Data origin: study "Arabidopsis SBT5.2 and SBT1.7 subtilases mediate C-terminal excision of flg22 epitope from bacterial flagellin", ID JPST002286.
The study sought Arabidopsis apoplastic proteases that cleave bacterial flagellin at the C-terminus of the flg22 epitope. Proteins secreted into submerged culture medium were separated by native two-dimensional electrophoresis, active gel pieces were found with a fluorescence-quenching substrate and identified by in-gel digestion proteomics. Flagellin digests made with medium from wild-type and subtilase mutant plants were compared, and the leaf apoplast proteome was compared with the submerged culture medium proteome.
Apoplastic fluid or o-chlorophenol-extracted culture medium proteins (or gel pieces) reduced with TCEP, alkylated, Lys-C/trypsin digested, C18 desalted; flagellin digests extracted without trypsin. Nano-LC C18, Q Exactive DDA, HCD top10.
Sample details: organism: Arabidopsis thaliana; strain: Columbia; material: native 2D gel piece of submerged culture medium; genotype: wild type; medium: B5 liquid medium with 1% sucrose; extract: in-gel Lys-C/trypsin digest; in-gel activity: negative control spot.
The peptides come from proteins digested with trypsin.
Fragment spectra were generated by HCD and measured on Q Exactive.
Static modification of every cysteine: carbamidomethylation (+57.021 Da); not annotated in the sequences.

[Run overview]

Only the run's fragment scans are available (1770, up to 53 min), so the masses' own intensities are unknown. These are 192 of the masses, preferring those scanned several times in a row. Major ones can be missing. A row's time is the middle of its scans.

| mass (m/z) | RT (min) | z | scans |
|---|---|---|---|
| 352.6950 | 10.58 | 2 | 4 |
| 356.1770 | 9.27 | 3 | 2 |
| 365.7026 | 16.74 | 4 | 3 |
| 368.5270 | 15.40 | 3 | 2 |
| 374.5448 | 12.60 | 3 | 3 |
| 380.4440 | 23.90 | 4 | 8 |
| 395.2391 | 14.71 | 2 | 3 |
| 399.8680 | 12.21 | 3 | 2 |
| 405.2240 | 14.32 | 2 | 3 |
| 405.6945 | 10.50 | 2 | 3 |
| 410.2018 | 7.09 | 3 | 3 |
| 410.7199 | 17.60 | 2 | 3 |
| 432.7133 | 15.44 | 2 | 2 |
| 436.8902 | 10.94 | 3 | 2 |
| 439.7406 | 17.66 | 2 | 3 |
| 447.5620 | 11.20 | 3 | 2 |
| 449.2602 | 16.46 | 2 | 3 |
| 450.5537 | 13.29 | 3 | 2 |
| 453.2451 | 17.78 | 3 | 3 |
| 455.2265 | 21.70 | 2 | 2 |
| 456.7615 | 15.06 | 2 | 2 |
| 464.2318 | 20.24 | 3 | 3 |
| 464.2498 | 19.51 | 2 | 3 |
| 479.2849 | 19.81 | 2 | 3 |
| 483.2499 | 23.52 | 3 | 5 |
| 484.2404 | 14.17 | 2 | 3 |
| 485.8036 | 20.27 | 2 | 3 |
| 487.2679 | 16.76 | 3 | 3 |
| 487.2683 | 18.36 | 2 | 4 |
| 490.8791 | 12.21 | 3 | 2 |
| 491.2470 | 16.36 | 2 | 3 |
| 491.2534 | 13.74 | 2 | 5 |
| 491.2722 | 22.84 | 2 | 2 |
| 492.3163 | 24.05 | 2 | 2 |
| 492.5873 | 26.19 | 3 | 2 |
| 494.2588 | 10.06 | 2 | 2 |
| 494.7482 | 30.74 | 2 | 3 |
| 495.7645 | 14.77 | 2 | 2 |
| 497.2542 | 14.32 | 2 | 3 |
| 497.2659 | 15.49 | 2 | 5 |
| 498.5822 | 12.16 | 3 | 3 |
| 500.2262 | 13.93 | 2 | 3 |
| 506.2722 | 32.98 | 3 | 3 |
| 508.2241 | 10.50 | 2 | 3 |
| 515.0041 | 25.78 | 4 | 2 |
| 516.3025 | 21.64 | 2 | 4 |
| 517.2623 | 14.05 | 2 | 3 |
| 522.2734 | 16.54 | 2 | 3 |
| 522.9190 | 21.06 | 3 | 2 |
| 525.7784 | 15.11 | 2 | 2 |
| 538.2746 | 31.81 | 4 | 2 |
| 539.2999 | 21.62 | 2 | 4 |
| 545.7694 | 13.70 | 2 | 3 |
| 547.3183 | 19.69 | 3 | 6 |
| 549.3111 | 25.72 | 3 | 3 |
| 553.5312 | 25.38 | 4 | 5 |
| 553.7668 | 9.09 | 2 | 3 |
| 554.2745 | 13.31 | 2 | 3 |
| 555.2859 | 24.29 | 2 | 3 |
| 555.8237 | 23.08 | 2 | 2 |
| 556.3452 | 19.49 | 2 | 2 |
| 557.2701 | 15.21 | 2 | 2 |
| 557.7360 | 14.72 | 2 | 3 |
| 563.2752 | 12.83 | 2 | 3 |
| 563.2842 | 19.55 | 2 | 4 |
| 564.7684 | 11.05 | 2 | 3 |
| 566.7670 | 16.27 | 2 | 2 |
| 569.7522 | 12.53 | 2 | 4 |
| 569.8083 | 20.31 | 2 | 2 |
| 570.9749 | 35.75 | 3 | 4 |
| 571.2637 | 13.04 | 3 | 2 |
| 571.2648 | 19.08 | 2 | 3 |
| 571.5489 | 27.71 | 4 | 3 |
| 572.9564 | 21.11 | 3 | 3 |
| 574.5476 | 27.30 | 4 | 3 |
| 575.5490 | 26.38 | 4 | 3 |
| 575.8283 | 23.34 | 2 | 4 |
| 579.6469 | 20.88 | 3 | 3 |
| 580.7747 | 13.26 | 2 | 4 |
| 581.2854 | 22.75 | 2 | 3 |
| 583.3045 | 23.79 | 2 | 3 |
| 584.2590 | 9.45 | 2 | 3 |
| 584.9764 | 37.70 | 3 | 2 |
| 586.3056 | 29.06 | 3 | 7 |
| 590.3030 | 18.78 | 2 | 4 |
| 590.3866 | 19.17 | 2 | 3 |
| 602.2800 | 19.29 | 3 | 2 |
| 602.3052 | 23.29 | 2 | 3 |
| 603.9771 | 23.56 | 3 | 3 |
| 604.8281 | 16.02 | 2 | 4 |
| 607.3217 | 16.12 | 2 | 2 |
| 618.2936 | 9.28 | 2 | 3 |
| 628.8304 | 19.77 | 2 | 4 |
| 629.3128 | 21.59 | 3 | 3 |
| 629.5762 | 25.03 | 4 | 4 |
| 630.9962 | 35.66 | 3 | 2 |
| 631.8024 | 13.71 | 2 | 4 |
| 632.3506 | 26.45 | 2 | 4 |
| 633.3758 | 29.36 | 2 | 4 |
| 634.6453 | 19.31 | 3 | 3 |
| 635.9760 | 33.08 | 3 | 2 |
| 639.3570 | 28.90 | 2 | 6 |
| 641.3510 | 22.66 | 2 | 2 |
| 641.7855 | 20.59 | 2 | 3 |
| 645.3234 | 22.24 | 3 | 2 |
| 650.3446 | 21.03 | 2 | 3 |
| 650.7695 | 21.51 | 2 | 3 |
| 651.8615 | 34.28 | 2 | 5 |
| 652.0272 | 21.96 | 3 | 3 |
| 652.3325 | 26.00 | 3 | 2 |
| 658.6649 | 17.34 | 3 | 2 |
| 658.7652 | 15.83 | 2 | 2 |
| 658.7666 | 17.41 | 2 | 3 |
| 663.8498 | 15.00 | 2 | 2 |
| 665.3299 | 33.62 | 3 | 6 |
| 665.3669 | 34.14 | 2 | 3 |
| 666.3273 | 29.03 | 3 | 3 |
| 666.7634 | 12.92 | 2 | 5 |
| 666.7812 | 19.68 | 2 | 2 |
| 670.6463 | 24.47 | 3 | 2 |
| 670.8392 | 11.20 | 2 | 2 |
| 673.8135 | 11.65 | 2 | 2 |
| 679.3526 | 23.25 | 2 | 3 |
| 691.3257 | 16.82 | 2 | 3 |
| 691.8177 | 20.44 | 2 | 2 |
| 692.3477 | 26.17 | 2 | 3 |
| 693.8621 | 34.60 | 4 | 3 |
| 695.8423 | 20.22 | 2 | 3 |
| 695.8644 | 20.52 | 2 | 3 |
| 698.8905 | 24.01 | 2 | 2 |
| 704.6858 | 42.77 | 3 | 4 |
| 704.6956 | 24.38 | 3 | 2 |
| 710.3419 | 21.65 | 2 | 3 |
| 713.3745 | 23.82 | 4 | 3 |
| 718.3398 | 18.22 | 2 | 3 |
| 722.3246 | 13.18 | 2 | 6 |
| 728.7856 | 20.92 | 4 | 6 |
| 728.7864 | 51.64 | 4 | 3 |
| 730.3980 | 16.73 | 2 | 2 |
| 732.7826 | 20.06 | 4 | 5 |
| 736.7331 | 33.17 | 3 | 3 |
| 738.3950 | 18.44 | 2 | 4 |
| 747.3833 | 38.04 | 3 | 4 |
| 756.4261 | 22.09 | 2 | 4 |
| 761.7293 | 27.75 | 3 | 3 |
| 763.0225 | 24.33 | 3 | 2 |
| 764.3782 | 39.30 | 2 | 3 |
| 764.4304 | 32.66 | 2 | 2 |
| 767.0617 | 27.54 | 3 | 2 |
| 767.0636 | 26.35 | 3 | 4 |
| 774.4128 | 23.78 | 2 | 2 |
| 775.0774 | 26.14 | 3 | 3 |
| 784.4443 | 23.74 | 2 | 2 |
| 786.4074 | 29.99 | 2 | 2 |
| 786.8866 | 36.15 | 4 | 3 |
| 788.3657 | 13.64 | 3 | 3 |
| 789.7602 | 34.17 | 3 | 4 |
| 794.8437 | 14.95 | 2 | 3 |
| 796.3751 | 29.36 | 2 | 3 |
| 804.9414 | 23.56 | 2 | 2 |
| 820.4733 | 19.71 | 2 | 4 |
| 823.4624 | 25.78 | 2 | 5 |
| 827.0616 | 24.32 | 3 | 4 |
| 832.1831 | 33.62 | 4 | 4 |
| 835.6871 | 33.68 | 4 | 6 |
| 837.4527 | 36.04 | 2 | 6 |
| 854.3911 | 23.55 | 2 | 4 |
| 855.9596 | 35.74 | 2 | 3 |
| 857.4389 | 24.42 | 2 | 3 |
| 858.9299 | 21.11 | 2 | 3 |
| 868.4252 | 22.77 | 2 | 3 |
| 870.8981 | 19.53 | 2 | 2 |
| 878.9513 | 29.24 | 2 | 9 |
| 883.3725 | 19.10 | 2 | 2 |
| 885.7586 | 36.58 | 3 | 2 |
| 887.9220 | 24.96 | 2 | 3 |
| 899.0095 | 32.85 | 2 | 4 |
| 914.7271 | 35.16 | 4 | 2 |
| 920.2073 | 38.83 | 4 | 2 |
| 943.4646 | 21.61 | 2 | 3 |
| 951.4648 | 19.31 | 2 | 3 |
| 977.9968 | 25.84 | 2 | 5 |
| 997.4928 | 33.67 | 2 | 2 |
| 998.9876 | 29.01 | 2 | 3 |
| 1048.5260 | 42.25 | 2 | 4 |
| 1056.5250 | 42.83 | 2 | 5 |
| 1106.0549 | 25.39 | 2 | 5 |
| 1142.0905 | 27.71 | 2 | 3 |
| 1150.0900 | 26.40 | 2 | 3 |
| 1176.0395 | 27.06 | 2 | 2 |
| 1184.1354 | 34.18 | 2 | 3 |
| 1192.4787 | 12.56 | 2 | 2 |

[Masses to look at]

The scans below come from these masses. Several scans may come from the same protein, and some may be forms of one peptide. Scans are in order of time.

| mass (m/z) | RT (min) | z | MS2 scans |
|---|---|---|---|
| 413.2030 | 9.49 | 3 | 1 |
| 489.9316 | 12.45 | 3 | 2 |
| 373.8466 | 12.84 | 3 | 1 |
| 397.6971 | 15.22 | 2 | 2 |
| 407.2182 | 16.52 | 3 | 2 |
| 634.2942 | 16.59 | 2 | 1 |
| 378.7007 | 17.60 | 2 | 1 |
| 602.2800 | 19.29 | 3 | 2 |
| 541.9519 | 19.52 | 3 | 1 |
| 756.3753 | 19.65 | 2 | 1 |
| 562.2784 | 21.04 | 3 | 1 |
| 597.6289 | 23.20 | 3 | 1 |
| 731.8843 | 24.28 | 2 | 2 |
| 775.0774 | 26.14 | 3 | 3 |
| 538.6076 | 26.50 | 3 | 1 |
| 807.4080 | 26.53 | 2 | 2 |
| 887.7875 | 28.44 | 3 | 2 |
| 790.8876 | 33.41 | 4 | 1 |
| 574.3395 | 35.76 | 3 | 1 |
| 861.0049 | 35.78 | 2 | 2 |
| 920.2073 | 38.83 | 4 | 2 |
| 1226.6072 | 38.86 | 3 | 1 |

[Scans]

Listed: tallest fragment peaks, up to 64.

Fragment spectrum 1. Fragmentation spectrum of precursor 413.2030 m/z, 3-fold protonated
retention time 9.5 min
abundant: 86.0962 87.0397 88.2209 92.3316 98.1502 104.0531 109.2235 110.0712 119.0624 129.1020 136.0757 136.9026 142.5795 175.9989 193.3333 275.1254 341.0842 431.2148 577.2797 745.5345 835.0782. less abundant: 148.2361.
What each peak is:
y5	577.2797
b2 +HH	275.1254
b4 +GV	431.2148
y1-H2O	129.1020
immonium M	104.0531
immonium H	110.0712
ID: HHGVMVGMNQK - 0.85

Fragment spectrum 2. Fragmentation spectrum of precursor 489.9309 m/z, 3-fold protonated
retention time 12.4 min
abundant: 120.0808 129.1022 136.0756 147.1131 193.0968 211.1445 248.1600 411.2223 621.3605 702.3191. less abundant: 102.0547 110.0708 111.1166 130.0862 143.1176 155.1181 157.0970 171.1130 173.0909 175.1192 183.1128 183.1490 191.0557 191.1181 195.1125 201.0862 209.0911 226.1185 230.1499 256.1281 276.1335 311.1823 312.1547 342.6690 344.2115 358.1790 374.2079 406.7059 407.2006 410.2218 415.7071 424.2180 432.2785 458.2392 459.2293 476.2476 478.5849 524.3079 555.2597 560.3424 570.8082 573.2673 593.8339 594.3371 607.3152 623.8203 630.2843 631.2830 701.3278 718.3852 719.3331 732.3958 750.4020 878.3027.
What each peak is:
y1 +K	147.1131
y2 +T	248.1600
y3 +Y	411.2223
y4 +L	524.3079
y5 +P	621.3605
y5++	311.1823
y6 +E	750.4020
b4	476.2476
b6 +NK	718.3852
b7++ +E	424.2180
y1-H2O	129.1022
y1-NH3	130.0862
y2-H2O	230.1499
y6-H2O	732.3958
b2-NH3	183.1128
b3-NH3	312.1547
b4-H2O	458.2392
b4-NH3	459.2293
b5-NH3	573.2673
b7-NH3++	415.7071
int AE-CO	173.0909
int PL-CO	183.1490
int AE	201.0862
int PL	211.1445
int PLY	374.2079
immonium E	102.0547
immonium F	120.0808
immonium Y	136.0756
ID: KAEFNKEPLYTK - 0.99

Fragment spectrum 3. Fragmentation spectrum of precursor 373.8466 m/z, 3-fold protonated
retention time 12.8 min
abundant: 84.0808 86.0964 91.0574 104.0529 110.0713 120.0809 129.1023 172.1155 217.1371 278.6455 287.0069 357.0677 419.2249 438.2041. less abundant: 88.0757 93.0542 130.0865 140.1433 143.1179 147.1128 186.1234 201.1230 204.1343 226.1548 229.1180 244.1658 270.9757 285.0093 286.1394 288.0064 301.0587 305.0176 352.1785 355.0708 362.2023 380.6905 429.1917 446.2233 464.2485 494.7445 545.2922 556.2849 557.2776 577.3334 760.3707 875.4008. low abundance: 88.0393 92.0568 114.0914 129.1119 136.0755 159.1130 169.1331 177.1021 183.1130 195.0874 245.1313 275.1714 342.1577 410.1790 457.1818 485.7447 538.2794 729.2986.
What each peak is:
y1 +K	147.1128
y2 +G	204.1343
y3 +A	275.1714
y4 +S	362.2023
y5 +G	419.2249
y6 +H	556.2849
y6++	278.6455
y7++ +F	352.1785
y8 +G	760.3707
y8++	380.6905
y9 +N[Deamidated]	875.4008
y9++	438.2041
y10++ +I	494.7445
b2 +MI	245.1313
y1-H2O	129.1023
y1-NH3	130.0865
y2-H2O	186.1234
y10-H2O++	485.7447
a2	217.1371
int HG	195.0874
int IN[Deamidated]-CO	201.1230
int IN[Deamidated]	229.1180
int IN[Deamidated]G	286.1394
int GFH	342.1577
int N[Deamidated]GFH	457.1818
immonium K-NH3	84.0808
immonium L/I	86.0964
immonium M	104.0529
immonium H	110.0713
immonium F	120.0809
ID: MIN[Deamidated]GFHGSAGK - 0.99

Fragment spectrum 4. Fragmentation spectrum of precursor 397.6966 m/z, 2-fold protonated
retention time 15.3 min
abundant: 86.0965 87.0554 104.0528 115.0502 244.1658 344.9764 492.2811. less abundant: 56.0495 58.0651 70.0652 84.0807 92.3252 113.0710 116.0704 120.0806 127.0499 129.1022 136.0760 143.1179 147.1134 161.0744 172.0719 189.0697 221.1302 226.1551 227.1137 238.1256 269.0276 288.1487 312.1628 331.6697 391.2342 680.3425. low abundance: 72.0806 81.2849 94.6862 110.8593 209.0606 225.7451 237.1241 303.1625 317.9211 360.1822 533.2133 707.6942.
What each peak is:
y1 +K	147.1134
y2 +P	244.1658
y3 +F	391.2342
y4 +T	492.2811
y5++ +M	312.1628
y6 +G	680.3425
b2 +GG	115.0502
b3 +G	172.0719
y1-H2O	129.1022
y2-H2O	226.1551
y5-H2O++	303.1625
y6-H2O++	331.6697
y7-H2O++	360.1822
b6-H2O	533.2133
a2	87.0554
int GM-CO	161.0744
int GM	189.0697
immonium P	70.0652
immonium K-NH3	84.0807
immonium M	104.0528
immonium F	120.0806
ID: GGGMTFPK - 0.99

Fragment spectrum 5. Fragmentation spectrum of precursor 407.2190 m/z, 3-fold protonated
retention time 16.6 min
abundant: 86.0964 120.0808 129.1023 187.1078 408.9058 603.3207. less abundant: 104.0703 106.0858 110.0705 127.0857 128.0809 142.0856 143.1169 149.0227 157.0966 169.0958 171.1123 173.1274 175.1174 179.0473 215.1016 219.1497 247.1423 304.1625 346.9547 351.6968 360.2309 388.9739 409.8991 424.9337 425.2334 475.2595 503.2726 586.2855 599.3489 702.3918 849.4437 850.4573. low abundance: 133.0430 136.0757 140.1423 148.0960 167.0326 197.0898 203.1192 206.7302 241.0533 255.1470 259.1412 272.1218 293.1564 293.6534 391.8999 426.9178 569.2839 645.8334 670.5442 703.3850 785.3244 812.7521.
What each peak is:
y1 +R	175.1174
y3 +GK	360.2309
y4 +D	475.2595
y5 +Q	603.3207
y6 +V	702.3918
y6++	351.6968
y7 +F	849.4437
y7++	425.2334
y9++ +GV	503.2726
b2 +DV	215.1016
b3 +G	272.1218
y5-NH3	586.2855
y5-H2O++	293.1564
y5-NH3++	293.6534
b2-H2O	197.0898
a2	187.1078
int VG-CO	129.1023
int VG	157.0966
int VF-CO	219.1497
int VF	247.1423
int GVF	304.1625
immonium F	120.0808
ID: DVGVFVQDGKR - 0.99

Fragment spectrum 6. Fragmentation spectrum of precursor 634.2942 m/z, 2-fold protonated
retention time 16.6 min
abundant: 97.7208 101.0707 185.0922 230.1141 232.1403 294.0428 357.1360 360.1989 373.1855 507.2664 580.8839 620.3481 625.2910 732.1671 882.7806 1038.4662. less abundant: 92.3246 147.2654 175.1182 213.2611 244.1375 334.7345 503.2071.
What each peak is:
y1 +R	175.1182
y2 +G	232.1403
y3 +Q	360.1989
y4 +F	507.2664
y5 +L	620.3481
y9	1038.4662
b2 +QT	230.1141
b4-NH3	357.1360
a1	101.0707
p-H2O++	625.2910
ID: QTSGCNLFQGR - 0.99

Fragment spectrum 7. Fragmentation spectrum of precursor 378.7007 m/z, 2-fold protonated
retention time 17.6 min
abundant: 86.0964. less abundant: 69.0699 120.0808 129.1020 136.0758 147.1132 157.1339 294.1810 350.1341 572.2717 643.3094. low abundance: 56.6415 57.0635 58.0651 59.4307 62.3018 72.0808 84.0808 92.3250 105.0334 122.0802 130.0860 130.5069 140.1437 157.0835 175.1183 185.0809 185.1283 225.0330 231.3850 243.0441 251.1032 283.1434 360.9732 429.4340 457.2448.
What each peak is: no ion series assigned
ID: unidentified

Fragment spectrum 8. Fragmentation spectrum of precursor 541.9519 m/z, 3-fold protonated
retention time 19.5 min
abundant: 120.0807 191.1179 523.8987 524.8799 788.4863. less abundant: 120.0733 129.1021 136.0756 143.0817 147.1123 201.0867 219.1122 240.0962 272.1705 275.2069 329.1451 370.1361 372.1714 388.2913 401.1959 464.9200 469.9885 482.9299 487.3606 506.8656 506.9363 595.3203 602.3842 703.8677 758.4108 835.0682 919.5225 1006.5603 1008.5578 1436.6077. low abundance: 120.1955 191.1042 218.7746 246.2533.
What each peak is:
y1 +K	147.1123
y2 +K	275.2069
y3 +I	388.2913
y4 +V	487.3606
y5 +D	602.3842
y7 +SV	788.4863
y8 +M	919.5225
y9 +S	1006.5603
b2 +FA	219.1122
y1-H2O	129.1021
a2	191.1179
int AEQ	329.1451
immonium F	120.0807
ID: FAAEQASMSVDVIKK - 0.99

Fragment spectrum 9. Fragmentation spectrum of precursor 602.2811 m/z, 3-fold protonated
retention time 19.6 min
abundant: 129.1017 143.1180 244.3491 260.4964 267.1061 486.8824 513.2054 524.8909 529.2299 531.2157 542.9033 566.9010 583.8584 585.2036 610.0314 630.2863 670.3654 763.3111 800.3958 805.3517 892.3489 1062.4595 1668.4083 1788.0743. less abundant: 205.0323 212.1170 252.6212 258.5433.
What each peak is:
y6	763.3111
y7 +E	892.3489
y9 +GL	1062.4595
b2 +EH	267.1061
b4 +TY	531.2157
b5 +V	630.2863
b7 +IG	800.3958
y1-H2O	129.1017
b4-H2O	513.2054
ID: EHTYVIGLEDEEENK - 0.99

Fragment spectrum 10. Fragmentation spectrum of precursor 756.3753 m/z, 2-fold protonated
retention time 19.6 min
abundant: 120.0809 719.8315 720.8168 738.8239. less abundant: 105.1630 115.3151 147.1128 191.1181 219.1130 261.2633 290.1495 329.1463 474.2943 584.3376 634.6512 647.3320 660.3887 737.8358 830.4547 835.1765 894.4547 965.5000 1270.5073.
Compared with scan 8, this peptide measures about 112.10 Da lighter. The peaks in common include that scan's b2 and y1. Moved by the same mass: scan 8's y9 to 894.4547 (y8 here).
What each peak is:
y1 +K	147.1128
y4 +DVI	474.2943
y6 +SV	660.3887
y8 +SM[Oxidation]	894.4547
y9 +A	965.5000
y12++ +AEQ	647.3320
b2 +FA	219.1130
b3 +A	290.1495
a2	191.1181
int AEQ	329.1463
immonium F	120.0809
ID: FAAEQASM[Oxidation]SVDVIK - 0.99

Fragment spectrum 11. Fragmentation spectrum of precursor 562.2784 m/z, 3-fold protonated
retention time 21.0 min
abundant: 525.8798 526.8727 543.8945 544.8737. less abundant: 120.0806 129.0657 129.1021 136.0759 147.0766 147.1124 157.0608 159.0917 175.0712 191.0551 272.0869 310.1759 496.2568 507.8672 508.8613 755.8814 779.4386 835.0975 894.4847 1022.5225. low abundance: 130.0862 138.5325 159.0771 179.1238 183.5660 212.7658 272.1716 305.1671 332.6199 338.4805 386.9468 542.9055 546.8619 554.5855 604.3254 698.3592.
What each peak is:
y1 +K	147.1124
y2 +Y	310.1759
y3 +W	496.2568
y6 +GLL	779.4386
y7 +D	894.4847
y8 +Q	1022.5225
y10++ +GK	604.3254
y12++ +ST	698.3592
y13++ +D	755.8814
b2 +SS	175.0712
y1-H2O	129.1021
y1-NH3	130.0862
b2-H2O	157.0608
b3-H2O	272.0869
a2	147.0766
immonium Y	136.0759
immonium W	159.0917
ID: SSDSTGKQDGLLWYK - 0.99

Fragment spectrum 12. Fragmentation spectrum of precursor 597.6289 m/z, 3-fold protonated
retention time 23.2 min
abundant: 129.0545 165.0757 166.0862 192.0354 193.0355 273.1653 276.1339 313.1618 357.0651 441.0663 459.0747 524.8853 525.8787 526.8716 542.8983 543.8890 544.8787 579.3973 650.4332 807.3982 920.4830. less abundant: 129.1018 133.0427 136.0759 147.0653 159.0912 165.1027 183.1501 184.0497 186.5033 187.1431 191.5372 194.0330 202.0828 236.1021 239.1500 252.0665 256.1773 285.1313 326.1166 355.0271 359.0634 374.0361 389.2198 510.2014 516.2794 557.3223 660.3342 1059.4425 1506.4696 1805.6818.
What each peak is:
y1 +F	166.0862
y2 +C	326.1166
y4 +PS	510.2014
b2 +VR	256.1773
b5 +PLL	579.3973
b6 +A	650.4332
b2-NH3	239.1500
immonium C(cam)	133.0427
ID: VRPLLANCGVNSPSCF - 0.90

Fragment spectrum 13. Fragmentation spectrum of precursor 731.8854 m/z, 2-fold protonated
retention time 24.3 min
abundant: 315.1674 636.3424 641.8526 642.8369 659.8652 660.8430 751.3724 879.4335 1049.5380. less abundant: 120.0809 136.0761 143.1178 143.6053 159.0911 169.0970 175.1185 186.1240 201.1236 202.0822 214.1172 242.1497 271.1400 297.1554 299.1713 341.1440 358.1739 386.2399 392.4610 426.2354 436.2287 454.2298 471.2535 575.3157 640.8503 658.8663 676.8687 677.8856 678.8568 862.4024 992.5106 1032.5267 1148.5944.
What each peak is:
y1 +R	175.1185
y3 +NF	436.2287
y5 +SL	636.3424
y6 +D	751.3724
y7 +Q	879.4335
y8 +L	992.5106
y9 +G	1049.5380
y10 +V	1148.5944
b2 +IS	201.1236
b3 +N	315.1674
b5 +VG	471.2535
y7-NH3	862.4024
y9-NH3	1032.5267
b3-H2O	297.1554
b5-NH3	454.2298
int NV-CO	186.1240
int SN	202.0822
int NV	214.1172
int LQ	242.1497
int NVG	271.1400
int GLQ	299.1713
int SNVG	358.1739
immonium F	120.0809
ID: ISNVGLQDSLNFR - 0.99

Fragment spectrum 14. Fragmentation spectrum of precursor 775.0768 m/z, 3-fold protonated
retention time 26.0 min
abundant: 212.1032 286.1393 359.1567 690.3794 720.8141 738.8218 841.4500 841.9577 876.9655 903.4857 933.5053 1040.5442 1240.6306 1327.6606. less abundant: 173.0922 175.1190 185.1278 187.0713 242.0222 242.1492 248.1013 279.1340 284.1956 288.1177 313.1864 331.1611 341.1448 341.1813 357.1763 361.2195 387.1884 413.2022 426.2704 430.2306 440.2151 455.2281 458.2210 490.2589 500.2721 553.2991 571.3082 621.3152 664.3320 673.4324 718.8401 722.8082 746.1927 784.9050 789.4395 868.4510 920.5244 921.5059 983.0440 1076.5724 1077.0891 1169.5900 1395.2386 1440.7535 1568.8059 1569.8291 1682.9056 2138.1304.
What each peak is:
y1 +R	175.1190
y3 +SV	361.2195
y4 +E	490.2589
y6 +SI	690.3794
y7 +V	789.4395
y8 +N	903.4857
y9 +H	1040.5442
y10 +E	1169.5900
y11 +A	1240.6306
y12 +S	1327.6606
y12++	664.3320
y13 +L	1440.7535
y14 +Q	1568.8059
y14++	784.9050
y15++ +L	841.4500
y16++ +A	876.9655
y17++ +I	933.5053
y18++ +V	983.0440
b2 +AT	173.0922
b4 +GE	359.1567
b5 +V	458.2210
b6 +I	571.3082
y16-NH3++	868.4510
b3-H2O	212.1032
b4-H2O	341.1448
b5-H2O	440.2151
b6-H2O	553.2991
a4	331.1611
a5	430.2306
int IA	185.1278
int GE	187.0713
int LQ	242.1492
int VIA	284.1956
int GEV	286.1393
int TGE	288.1177
int ALQ	313.1864
int TGEV	387.1884
int IALQ	426.2704
y15++ 13C	841.9577
ID: ATGEVIALQLSAEHNVSIESVR - 0.99

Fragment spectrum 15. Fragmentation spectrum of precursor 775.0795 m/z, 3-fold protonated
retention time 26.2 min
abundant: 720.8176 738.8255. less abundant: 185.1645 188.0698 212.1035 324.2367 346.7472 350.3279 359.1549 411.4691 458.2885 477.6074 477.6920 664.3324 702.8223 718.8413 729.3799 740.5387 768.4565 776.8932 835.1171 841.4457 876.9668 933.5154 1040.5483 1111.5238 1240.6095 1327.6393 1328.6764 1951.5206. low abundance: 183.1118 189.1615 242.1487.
Same precursor as scan 14 and at about the same time. Shared peaks include scan 14's b4, y9, y11, y12, y12++, y15++, y16++ and y17++.
What each peak is:
y9	1040.5483
y11 +AE	1240.6095
y12 +S	1327.6393
y12++	664.3324
y15++ +LQL	841.4457
y16++ +A	876.9668
y17++ +I	933.5154
b4	359.1549
b3-H2O	212.1035
ID: ATGEVIALQLSAEHNVSIESVR - 0.90

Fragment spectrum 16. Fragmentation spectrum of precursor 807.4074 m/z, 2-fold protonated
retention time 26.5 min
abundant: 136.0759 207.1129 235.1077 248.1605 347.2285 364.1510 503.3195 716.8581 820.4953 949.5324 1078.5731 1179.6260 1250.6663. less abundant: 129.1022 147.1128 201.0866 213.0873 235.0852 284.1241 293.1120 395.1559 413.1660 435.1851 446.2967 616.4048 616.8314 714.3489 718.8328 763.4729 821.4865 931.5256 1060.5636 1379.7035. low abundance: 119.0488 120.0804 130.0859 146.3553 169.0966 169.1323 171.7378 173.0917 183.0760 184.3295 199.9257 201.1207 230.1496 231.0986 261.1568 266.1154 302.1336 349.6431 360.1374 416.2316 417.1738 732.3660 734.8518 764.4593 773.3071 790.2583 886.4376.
What each peak is:
y1 +K	147.1128
y2 +T	248.1605
y3 +V	347.2285
y4 +V	446.2967
y5 +G	503.3195
y6 +L	616.4048
y7 +F	763.4729
y8 +G	820.4953
y9 +E	949.5324
y10 +E	1078.5731
y11 +T	1179.6260
y12 +A	1250.6663
y13 +E	1379.7035
b2 +AY	235.1077
b3 +E	364.1510
b4 +A	435.1851
y1-H2O	129.1022
y1-NH3	130.0859
y2-H2O	230.1496
y9-H2O	931.5256
y10-H2O	1060.5636
y12-H2O++	616.8314
b4-H2O	417.1738
a2	207.1129
int AT	173.0917
int EA-H2O	183.0760
int EA	201.0866
int TE-H2O	213.0873
int TE	231.0986
int EAT-H2O	284.1241
int YE	293.1120
int EAT	302.1336
int TEE	360.1374
immonium F	120.0804
immonium Y	136.0759
ID: AYEATEEGFLGVVTK - 0.99

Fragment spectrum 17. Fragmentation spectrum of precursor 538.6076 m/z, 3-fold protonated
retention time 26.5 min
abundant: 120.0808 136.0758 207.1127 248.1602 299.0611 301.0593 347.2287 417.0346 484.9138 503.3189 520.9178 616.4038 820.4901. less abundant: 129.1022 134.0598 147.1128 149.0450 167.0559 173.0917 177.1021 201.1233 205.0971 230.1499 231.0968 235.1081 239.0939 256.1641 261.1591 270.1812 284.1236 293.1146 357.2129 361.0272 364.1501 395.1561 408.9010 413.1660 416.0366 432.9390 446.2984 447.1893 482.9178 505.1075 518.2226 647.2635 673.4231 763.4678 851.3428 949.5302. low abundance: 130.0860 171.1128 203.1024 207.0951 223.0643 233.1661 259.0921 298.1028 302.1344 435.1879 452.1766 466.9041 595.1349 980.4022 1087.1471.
Same neutral mass as scan 16, in a different charge state and at about the same time. Recurring here: that scan's y2, y3, y4, y5, y6, y7, y8 and y9.
What each peak is:
y1 +K	147.1128
y2 +T	248.1602
y3 +V	347.2287
y4 +V	446.2984
y5 +G	503.3189
y6 +L	616.4038
y7 +F	763.4678
y8 +G	820.4901
y9 +E	949.5302
b2 +AY	235.1081
b3 +E	364.1501
b4 +A	435.1879
b8	851.3428
y1-H2O	129.1022
y1-NH3	130.0860
y2-H2O	230.1499
b5-H2O	518.2226
b6-H2O	647.2635
b9-H2O	980.4022
a2	207.1127
int LG	171.1128
int AT	173.0917
int GF-CO	177.1021
int VT	201.1233
int TE-CO	203.1024
int GF	205.0971
int TE	231.0968
int FL-CO	233.1661
int GVV	256.1641
int EE	259.0921
int FL	261.1591
int LGV	270.1812
int EAT-H2O	284.1236
int YE	293.1146
int EAT	302.1344
int GVVT	357.2129
immonium F	120.0808
immonium Y	136.0758
ID: AYEATEEGFLGVVTK - 0.99

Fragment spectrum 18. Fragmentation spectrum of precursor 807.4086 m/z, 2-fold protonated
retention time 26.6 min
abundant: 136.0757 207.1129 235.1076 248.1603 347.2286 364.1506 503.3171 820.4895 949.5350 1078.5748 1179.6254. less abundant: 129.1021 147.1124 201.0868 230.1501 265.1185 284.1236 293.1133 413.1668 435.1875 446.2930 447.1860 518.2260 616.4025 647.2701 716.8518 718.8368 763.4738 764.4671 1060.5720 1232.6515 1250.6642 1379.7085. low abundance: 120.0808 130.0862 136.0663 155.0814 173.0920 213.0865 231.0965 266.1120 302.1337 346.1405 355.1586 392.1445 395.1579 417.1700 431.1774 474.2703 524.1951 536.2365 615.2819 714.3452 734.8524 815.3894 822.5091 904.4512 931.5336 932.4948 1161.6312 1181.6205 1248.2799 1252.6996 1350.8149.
Same neutral mass as scan 17, in a different charge state and at about the same time. The peaks in common include scan 17's y2, y3, y4, y5, y6, y7, y8 and y9.
What each peak is:
y1 +K	147.1124
y2 +T	248.1603
y3 +V	347.2286
y4 +V	446.2930
y5 +G	503.3171
y6 +L	616.4025
y7 +F	763.4738
y8 +G	820.4895
y9 +E	949.5350
y10 +E	1078.5748
y11 +T	1179.6254
y12 +A	1250.6642
y13 +E	1379.7085
b2 +AY	235.1076
b3 +E	364.1506
b4 +A	435.1875
b5 +T	536.2365
y1-H2O	129.1021
y1-NH3	130.0862
y2-H2O	230.1501
y9-H2O	931.5336
y10-H2O	1060.5720
y12-H2O	1232.6515
b3-H2O	346.1405
b5-H2O	518.2260
b6-H2O	647.2701
a2	207.1129
int AT-H2O	155.0814
int AT	173.0920
int EA	201.0868
int TE-H2O	213.0865
int TE	231.0965
int YE-CO	265.1185
int EAT-H2O	284.1236
int YE	293.1133
int EAT	302.1337
int EATE	431.1774
immonium F	120.0808
immonium Y	136.0757
ID: AYEATEEGFLGVVTK - 0.99

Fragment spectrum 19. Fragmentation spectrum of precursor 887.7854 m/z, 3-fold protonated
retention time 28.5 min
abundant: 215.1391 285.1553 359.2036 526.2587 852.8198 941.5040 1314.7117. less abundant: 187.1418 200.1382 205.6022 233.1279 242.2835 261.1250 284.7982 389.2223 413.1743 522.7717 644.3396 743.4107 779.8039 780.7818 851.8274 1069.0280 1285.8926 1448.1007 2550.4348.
What each peak is:
y3 +PSR	359.2036
y6 +GID	644.3396
y7 +V	743.4107
y9 +PT	941.5040
y12 +PYL	1314.7117
b3 +VAN	285.1553
int PY-CO	233.1279
int PY	261.1250
int PYK	389.2223
ID: VANLQCLCPYKPYLPTVGIDPSR - 0.90

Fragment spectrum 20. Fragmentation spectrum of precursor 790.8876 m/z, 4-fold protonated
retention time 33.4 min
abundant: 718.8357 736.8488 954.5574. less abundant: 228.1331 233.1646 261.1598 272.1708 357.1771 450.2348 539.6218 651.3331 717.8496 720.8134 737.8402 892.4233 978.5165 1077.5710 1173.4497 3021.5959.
What each peak is:
y2 +PR	272.1708
y5 +QNH	651.3331
y8 +DIV	978.5165
y9 +V	1077.5710
b2 +FL	261.1598
a2	233.1646
ID: FLIFASDGLWEQM[Oxidation]SNQEAVDIVQNHPR - 0.60

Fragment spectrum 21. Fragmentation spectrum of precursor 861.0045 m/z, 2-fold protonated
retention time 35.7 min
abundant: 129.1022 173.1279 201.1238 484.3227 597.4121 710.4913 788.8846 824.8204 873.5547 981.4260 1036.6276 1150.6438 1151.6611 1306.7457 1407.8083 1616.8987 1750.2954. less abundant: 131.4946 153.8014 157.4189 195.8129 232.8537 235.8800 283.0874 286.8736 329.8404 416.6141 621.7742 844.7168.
What each peak is:
y4	484.3227
y5 +L	597.4121
y6 +I	710.4913
y7 +Y	873.5547
y8 +Y	1036.6276
y9 +N	1150.6438
y11 +GV	1306.7457
y12 +T	1407.8083
b2 +SL	201.1238
a2	173.1279
ID: SLLTGVNYYILPVIR - 0.99

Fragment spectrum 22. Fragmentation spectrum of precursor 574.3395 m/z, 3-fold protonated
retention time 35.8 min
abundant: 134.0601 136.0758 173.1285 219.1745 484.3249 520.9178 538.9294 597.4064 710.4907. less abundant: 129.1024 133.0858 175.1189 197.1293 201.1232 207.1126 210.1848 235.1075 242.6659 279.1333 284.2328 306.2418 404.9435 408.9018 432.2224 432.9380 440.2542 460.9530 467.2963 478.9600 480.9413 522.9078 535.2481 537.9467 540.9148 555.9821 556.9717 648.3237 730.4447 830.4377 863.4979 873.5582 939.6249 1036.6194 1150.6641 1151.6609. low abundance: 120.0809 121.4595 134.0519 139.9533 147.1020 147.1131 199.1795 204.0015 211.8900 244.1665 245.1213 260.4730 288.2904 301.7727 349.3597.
Same neutral mass as scan 21, in a different charge state and at about the same time. The peaks in common include that scan's b2, y4, y5, y6, y7, y8 and y9.
What each peak is:
y1 +R	175.1189
y4 +PVI	484.3249
y4++	242.6659
y5 +L	597.4064
y6 +I	710.4907
y7 +Y	873.5582
y8 +Y	1036.6194
y9 +N	1150.6641
b2 +SL	201.1232
y4-NH3	467.2963
b8-H2O	830.4377
a2	173.1285
immonium Y	136.0758
y9 13C	1151.6609
ID: SLLTGVNYYILPVIR - 0.99

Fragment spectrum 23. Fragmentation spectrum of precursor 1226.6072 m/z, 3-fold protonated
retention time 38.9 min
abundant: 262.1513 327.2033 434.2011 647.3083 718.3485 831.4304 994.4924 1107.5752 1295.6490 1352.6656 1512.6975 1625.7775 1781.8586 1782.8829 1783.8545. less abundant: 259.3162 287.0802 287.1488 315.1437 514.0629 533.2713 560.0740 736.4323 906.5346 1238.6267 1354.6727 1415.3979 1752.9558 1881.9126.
What each peak is:
y2 +SR	262.1513
y4 +GD	434.2011
y5 +V	533.2713
y6 +N	647.3083
y7 +A	718.3485
y8 +I	831.4304
y9 +Y	994.4924
y10 +L	1107.5752
y11 +M	1238.6267
y12 +G	1295.6490
y13 +G	1352.6656
y14 +C	1512.6975
y15 +I	1625.7775
y17 +GV	1781.8586
b2 +QW	315.1437
a2	287.1488
int PTK	327.2033
ID: QWPTKPQIAAVGSCCLVGVICGGMLYIANVGDSR - 0.90

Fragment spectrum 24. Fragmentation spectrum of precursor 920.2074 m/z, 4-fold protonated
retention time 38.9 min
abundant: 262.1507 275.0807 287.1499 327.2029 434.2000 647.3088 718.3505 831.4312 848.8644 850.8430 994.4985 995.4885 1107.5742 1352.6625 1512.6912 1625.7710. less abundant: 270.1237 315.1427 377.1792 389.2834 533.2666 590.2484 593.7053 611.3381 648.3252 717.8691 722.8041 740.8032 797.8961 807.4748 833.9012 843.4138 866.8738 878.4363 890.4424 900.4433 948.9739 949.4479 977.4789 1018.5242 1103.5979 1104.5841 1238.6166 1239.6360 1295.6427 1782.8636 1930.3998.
Same neutral mass as scan 23, at another charge and at about the same time. Recurring here: that scan's y8, y9, y10, y11, y12, y13, y14 and y15.
What each peak is:
y2 +SR	262.1507
y3 +D	377.1792
y4 +G	434.2000
y5 +V	533.2666
y6 +N	647.3088
y7 +A	718.3505
y8 +I	831.4312
y9 +Y	994.4985
y10 +L	1107.5742
y11 +M	1238.6166
y12 +G	1295.6427
y12++	648.3252
y13 +G	1352.6625
y14 +C	1512.6912
y15 +I	1625.7710
b2 +QW	315.1427
b17++	948.9739
b18++ +G	977.4789
b10-H2O	1103.5979
b10-NH3	1104.5841
b15-H2O++	833.9012
b16-H2O++	890.4424
a2	287.1499
int CGG	275.0807
int PTK	327.2029
ID: QWPTKPQIAAVGSCCLVGVICGGMLYIANVGDSR - 0.99

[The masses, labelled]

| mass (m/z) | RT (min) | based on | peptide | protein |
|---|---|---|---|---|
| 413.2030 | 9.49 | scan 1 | HHGVMVGMNQK | ACT8 (or a close relative) |
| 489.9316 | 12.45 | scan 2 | KAEFNKEPLYTK | PP2C46 |
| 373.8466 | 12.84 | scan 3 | MIN[Deamidated]GFHGSAGK | JAL9 |
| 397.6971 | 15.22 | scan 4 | GGGMTFPK | PP2C46 |
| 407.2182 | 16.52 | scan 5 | DVGVFVQDGKR | KTI5 |
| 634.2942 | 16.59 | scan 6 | QTSGCNLFQGR | TBL37 |
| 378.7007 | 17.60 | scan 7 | unassigned | - |
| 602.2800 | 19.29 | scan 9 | EHTYVIGLEDEEENK | XYL1 |
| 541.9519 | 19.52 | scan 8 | FAAEQASMSVDVIKK | PP2C46 |
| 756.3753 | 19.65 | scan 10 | FAAEQASM[Oxidation]SVDVIK | PP2C46 |
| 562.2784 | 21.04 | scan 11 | SSDSTGKQDGLLWYK | PP2C46 |
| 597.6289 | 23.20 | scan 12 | VRPLLANCGVNSPSCF | ATLTP44 |
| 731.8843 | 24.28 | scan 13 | ISNVGLQDSLNFR | hypothetical protein (A0A178WJJ9) |
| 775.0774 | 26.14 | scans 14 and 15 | ATGEVIALQLSAEHNVSIESVR | PP2C46 |
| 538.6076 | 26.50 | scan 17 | AYEATEEGFLGVVTK | PP2C46 |
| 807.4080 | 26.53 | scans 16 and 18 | AYEATEEGFLGVVTK | PP2C46 |
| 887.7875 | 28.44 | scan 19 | VANLQCLCPYKPYLPTVGIDPSR | ATLTP44 |
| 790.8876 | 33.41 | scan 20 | FLIFASDGLWEQM[Oxidation]SNQEAVDIVQNHPR (uncertain) | PP2C46, if the peptide is right |
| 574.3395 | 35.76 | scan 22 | SLLTGVNYYILPVIR | KTI5 |
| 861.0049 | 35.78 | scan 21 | SLLTGVNYYILPVIR | KTI5 |
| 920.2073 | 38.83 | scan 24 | QWPTKPQIAAVGSCCLVGVICGGMLYIANVGDSR | PP2C46 |
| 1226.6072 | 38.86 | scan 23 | QWPTKPQIAAVGSCCLVGVICGGMLYIANVGDSR | PP2C46 |

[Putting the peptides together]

- Scans 2, 4, 8, 10, 11, 14, 15, 16, 17, 18, 23 and 24: 8 peptides of Probable protein phosphatase 2C 46 (PP2C46, Q9SD12, Arabidopsis thaliana). These scans cover residues 22-36, 106-169, 178-199, 239-250 and 370-377 of its 379 residues. Scan 20 may belong here too.
- Scans 5, 21 and 22: 2 peptides of Kunitz trypsin inhibitor 5 (KTI5, Q9LMU2, Arabidopsis thaliana). These scans cover residues 36-50 and 169-179 of its 196 residues.
- Scans 12 and 19: 2 peptides of Bifunctional inhibitor/lipid-transfer protein/seed storage 2S albumin superfamily protein (ATLTP44, Q9FJ65, Arabidopsis thaliana). These scans cover residues 66-104 of its 104 residues.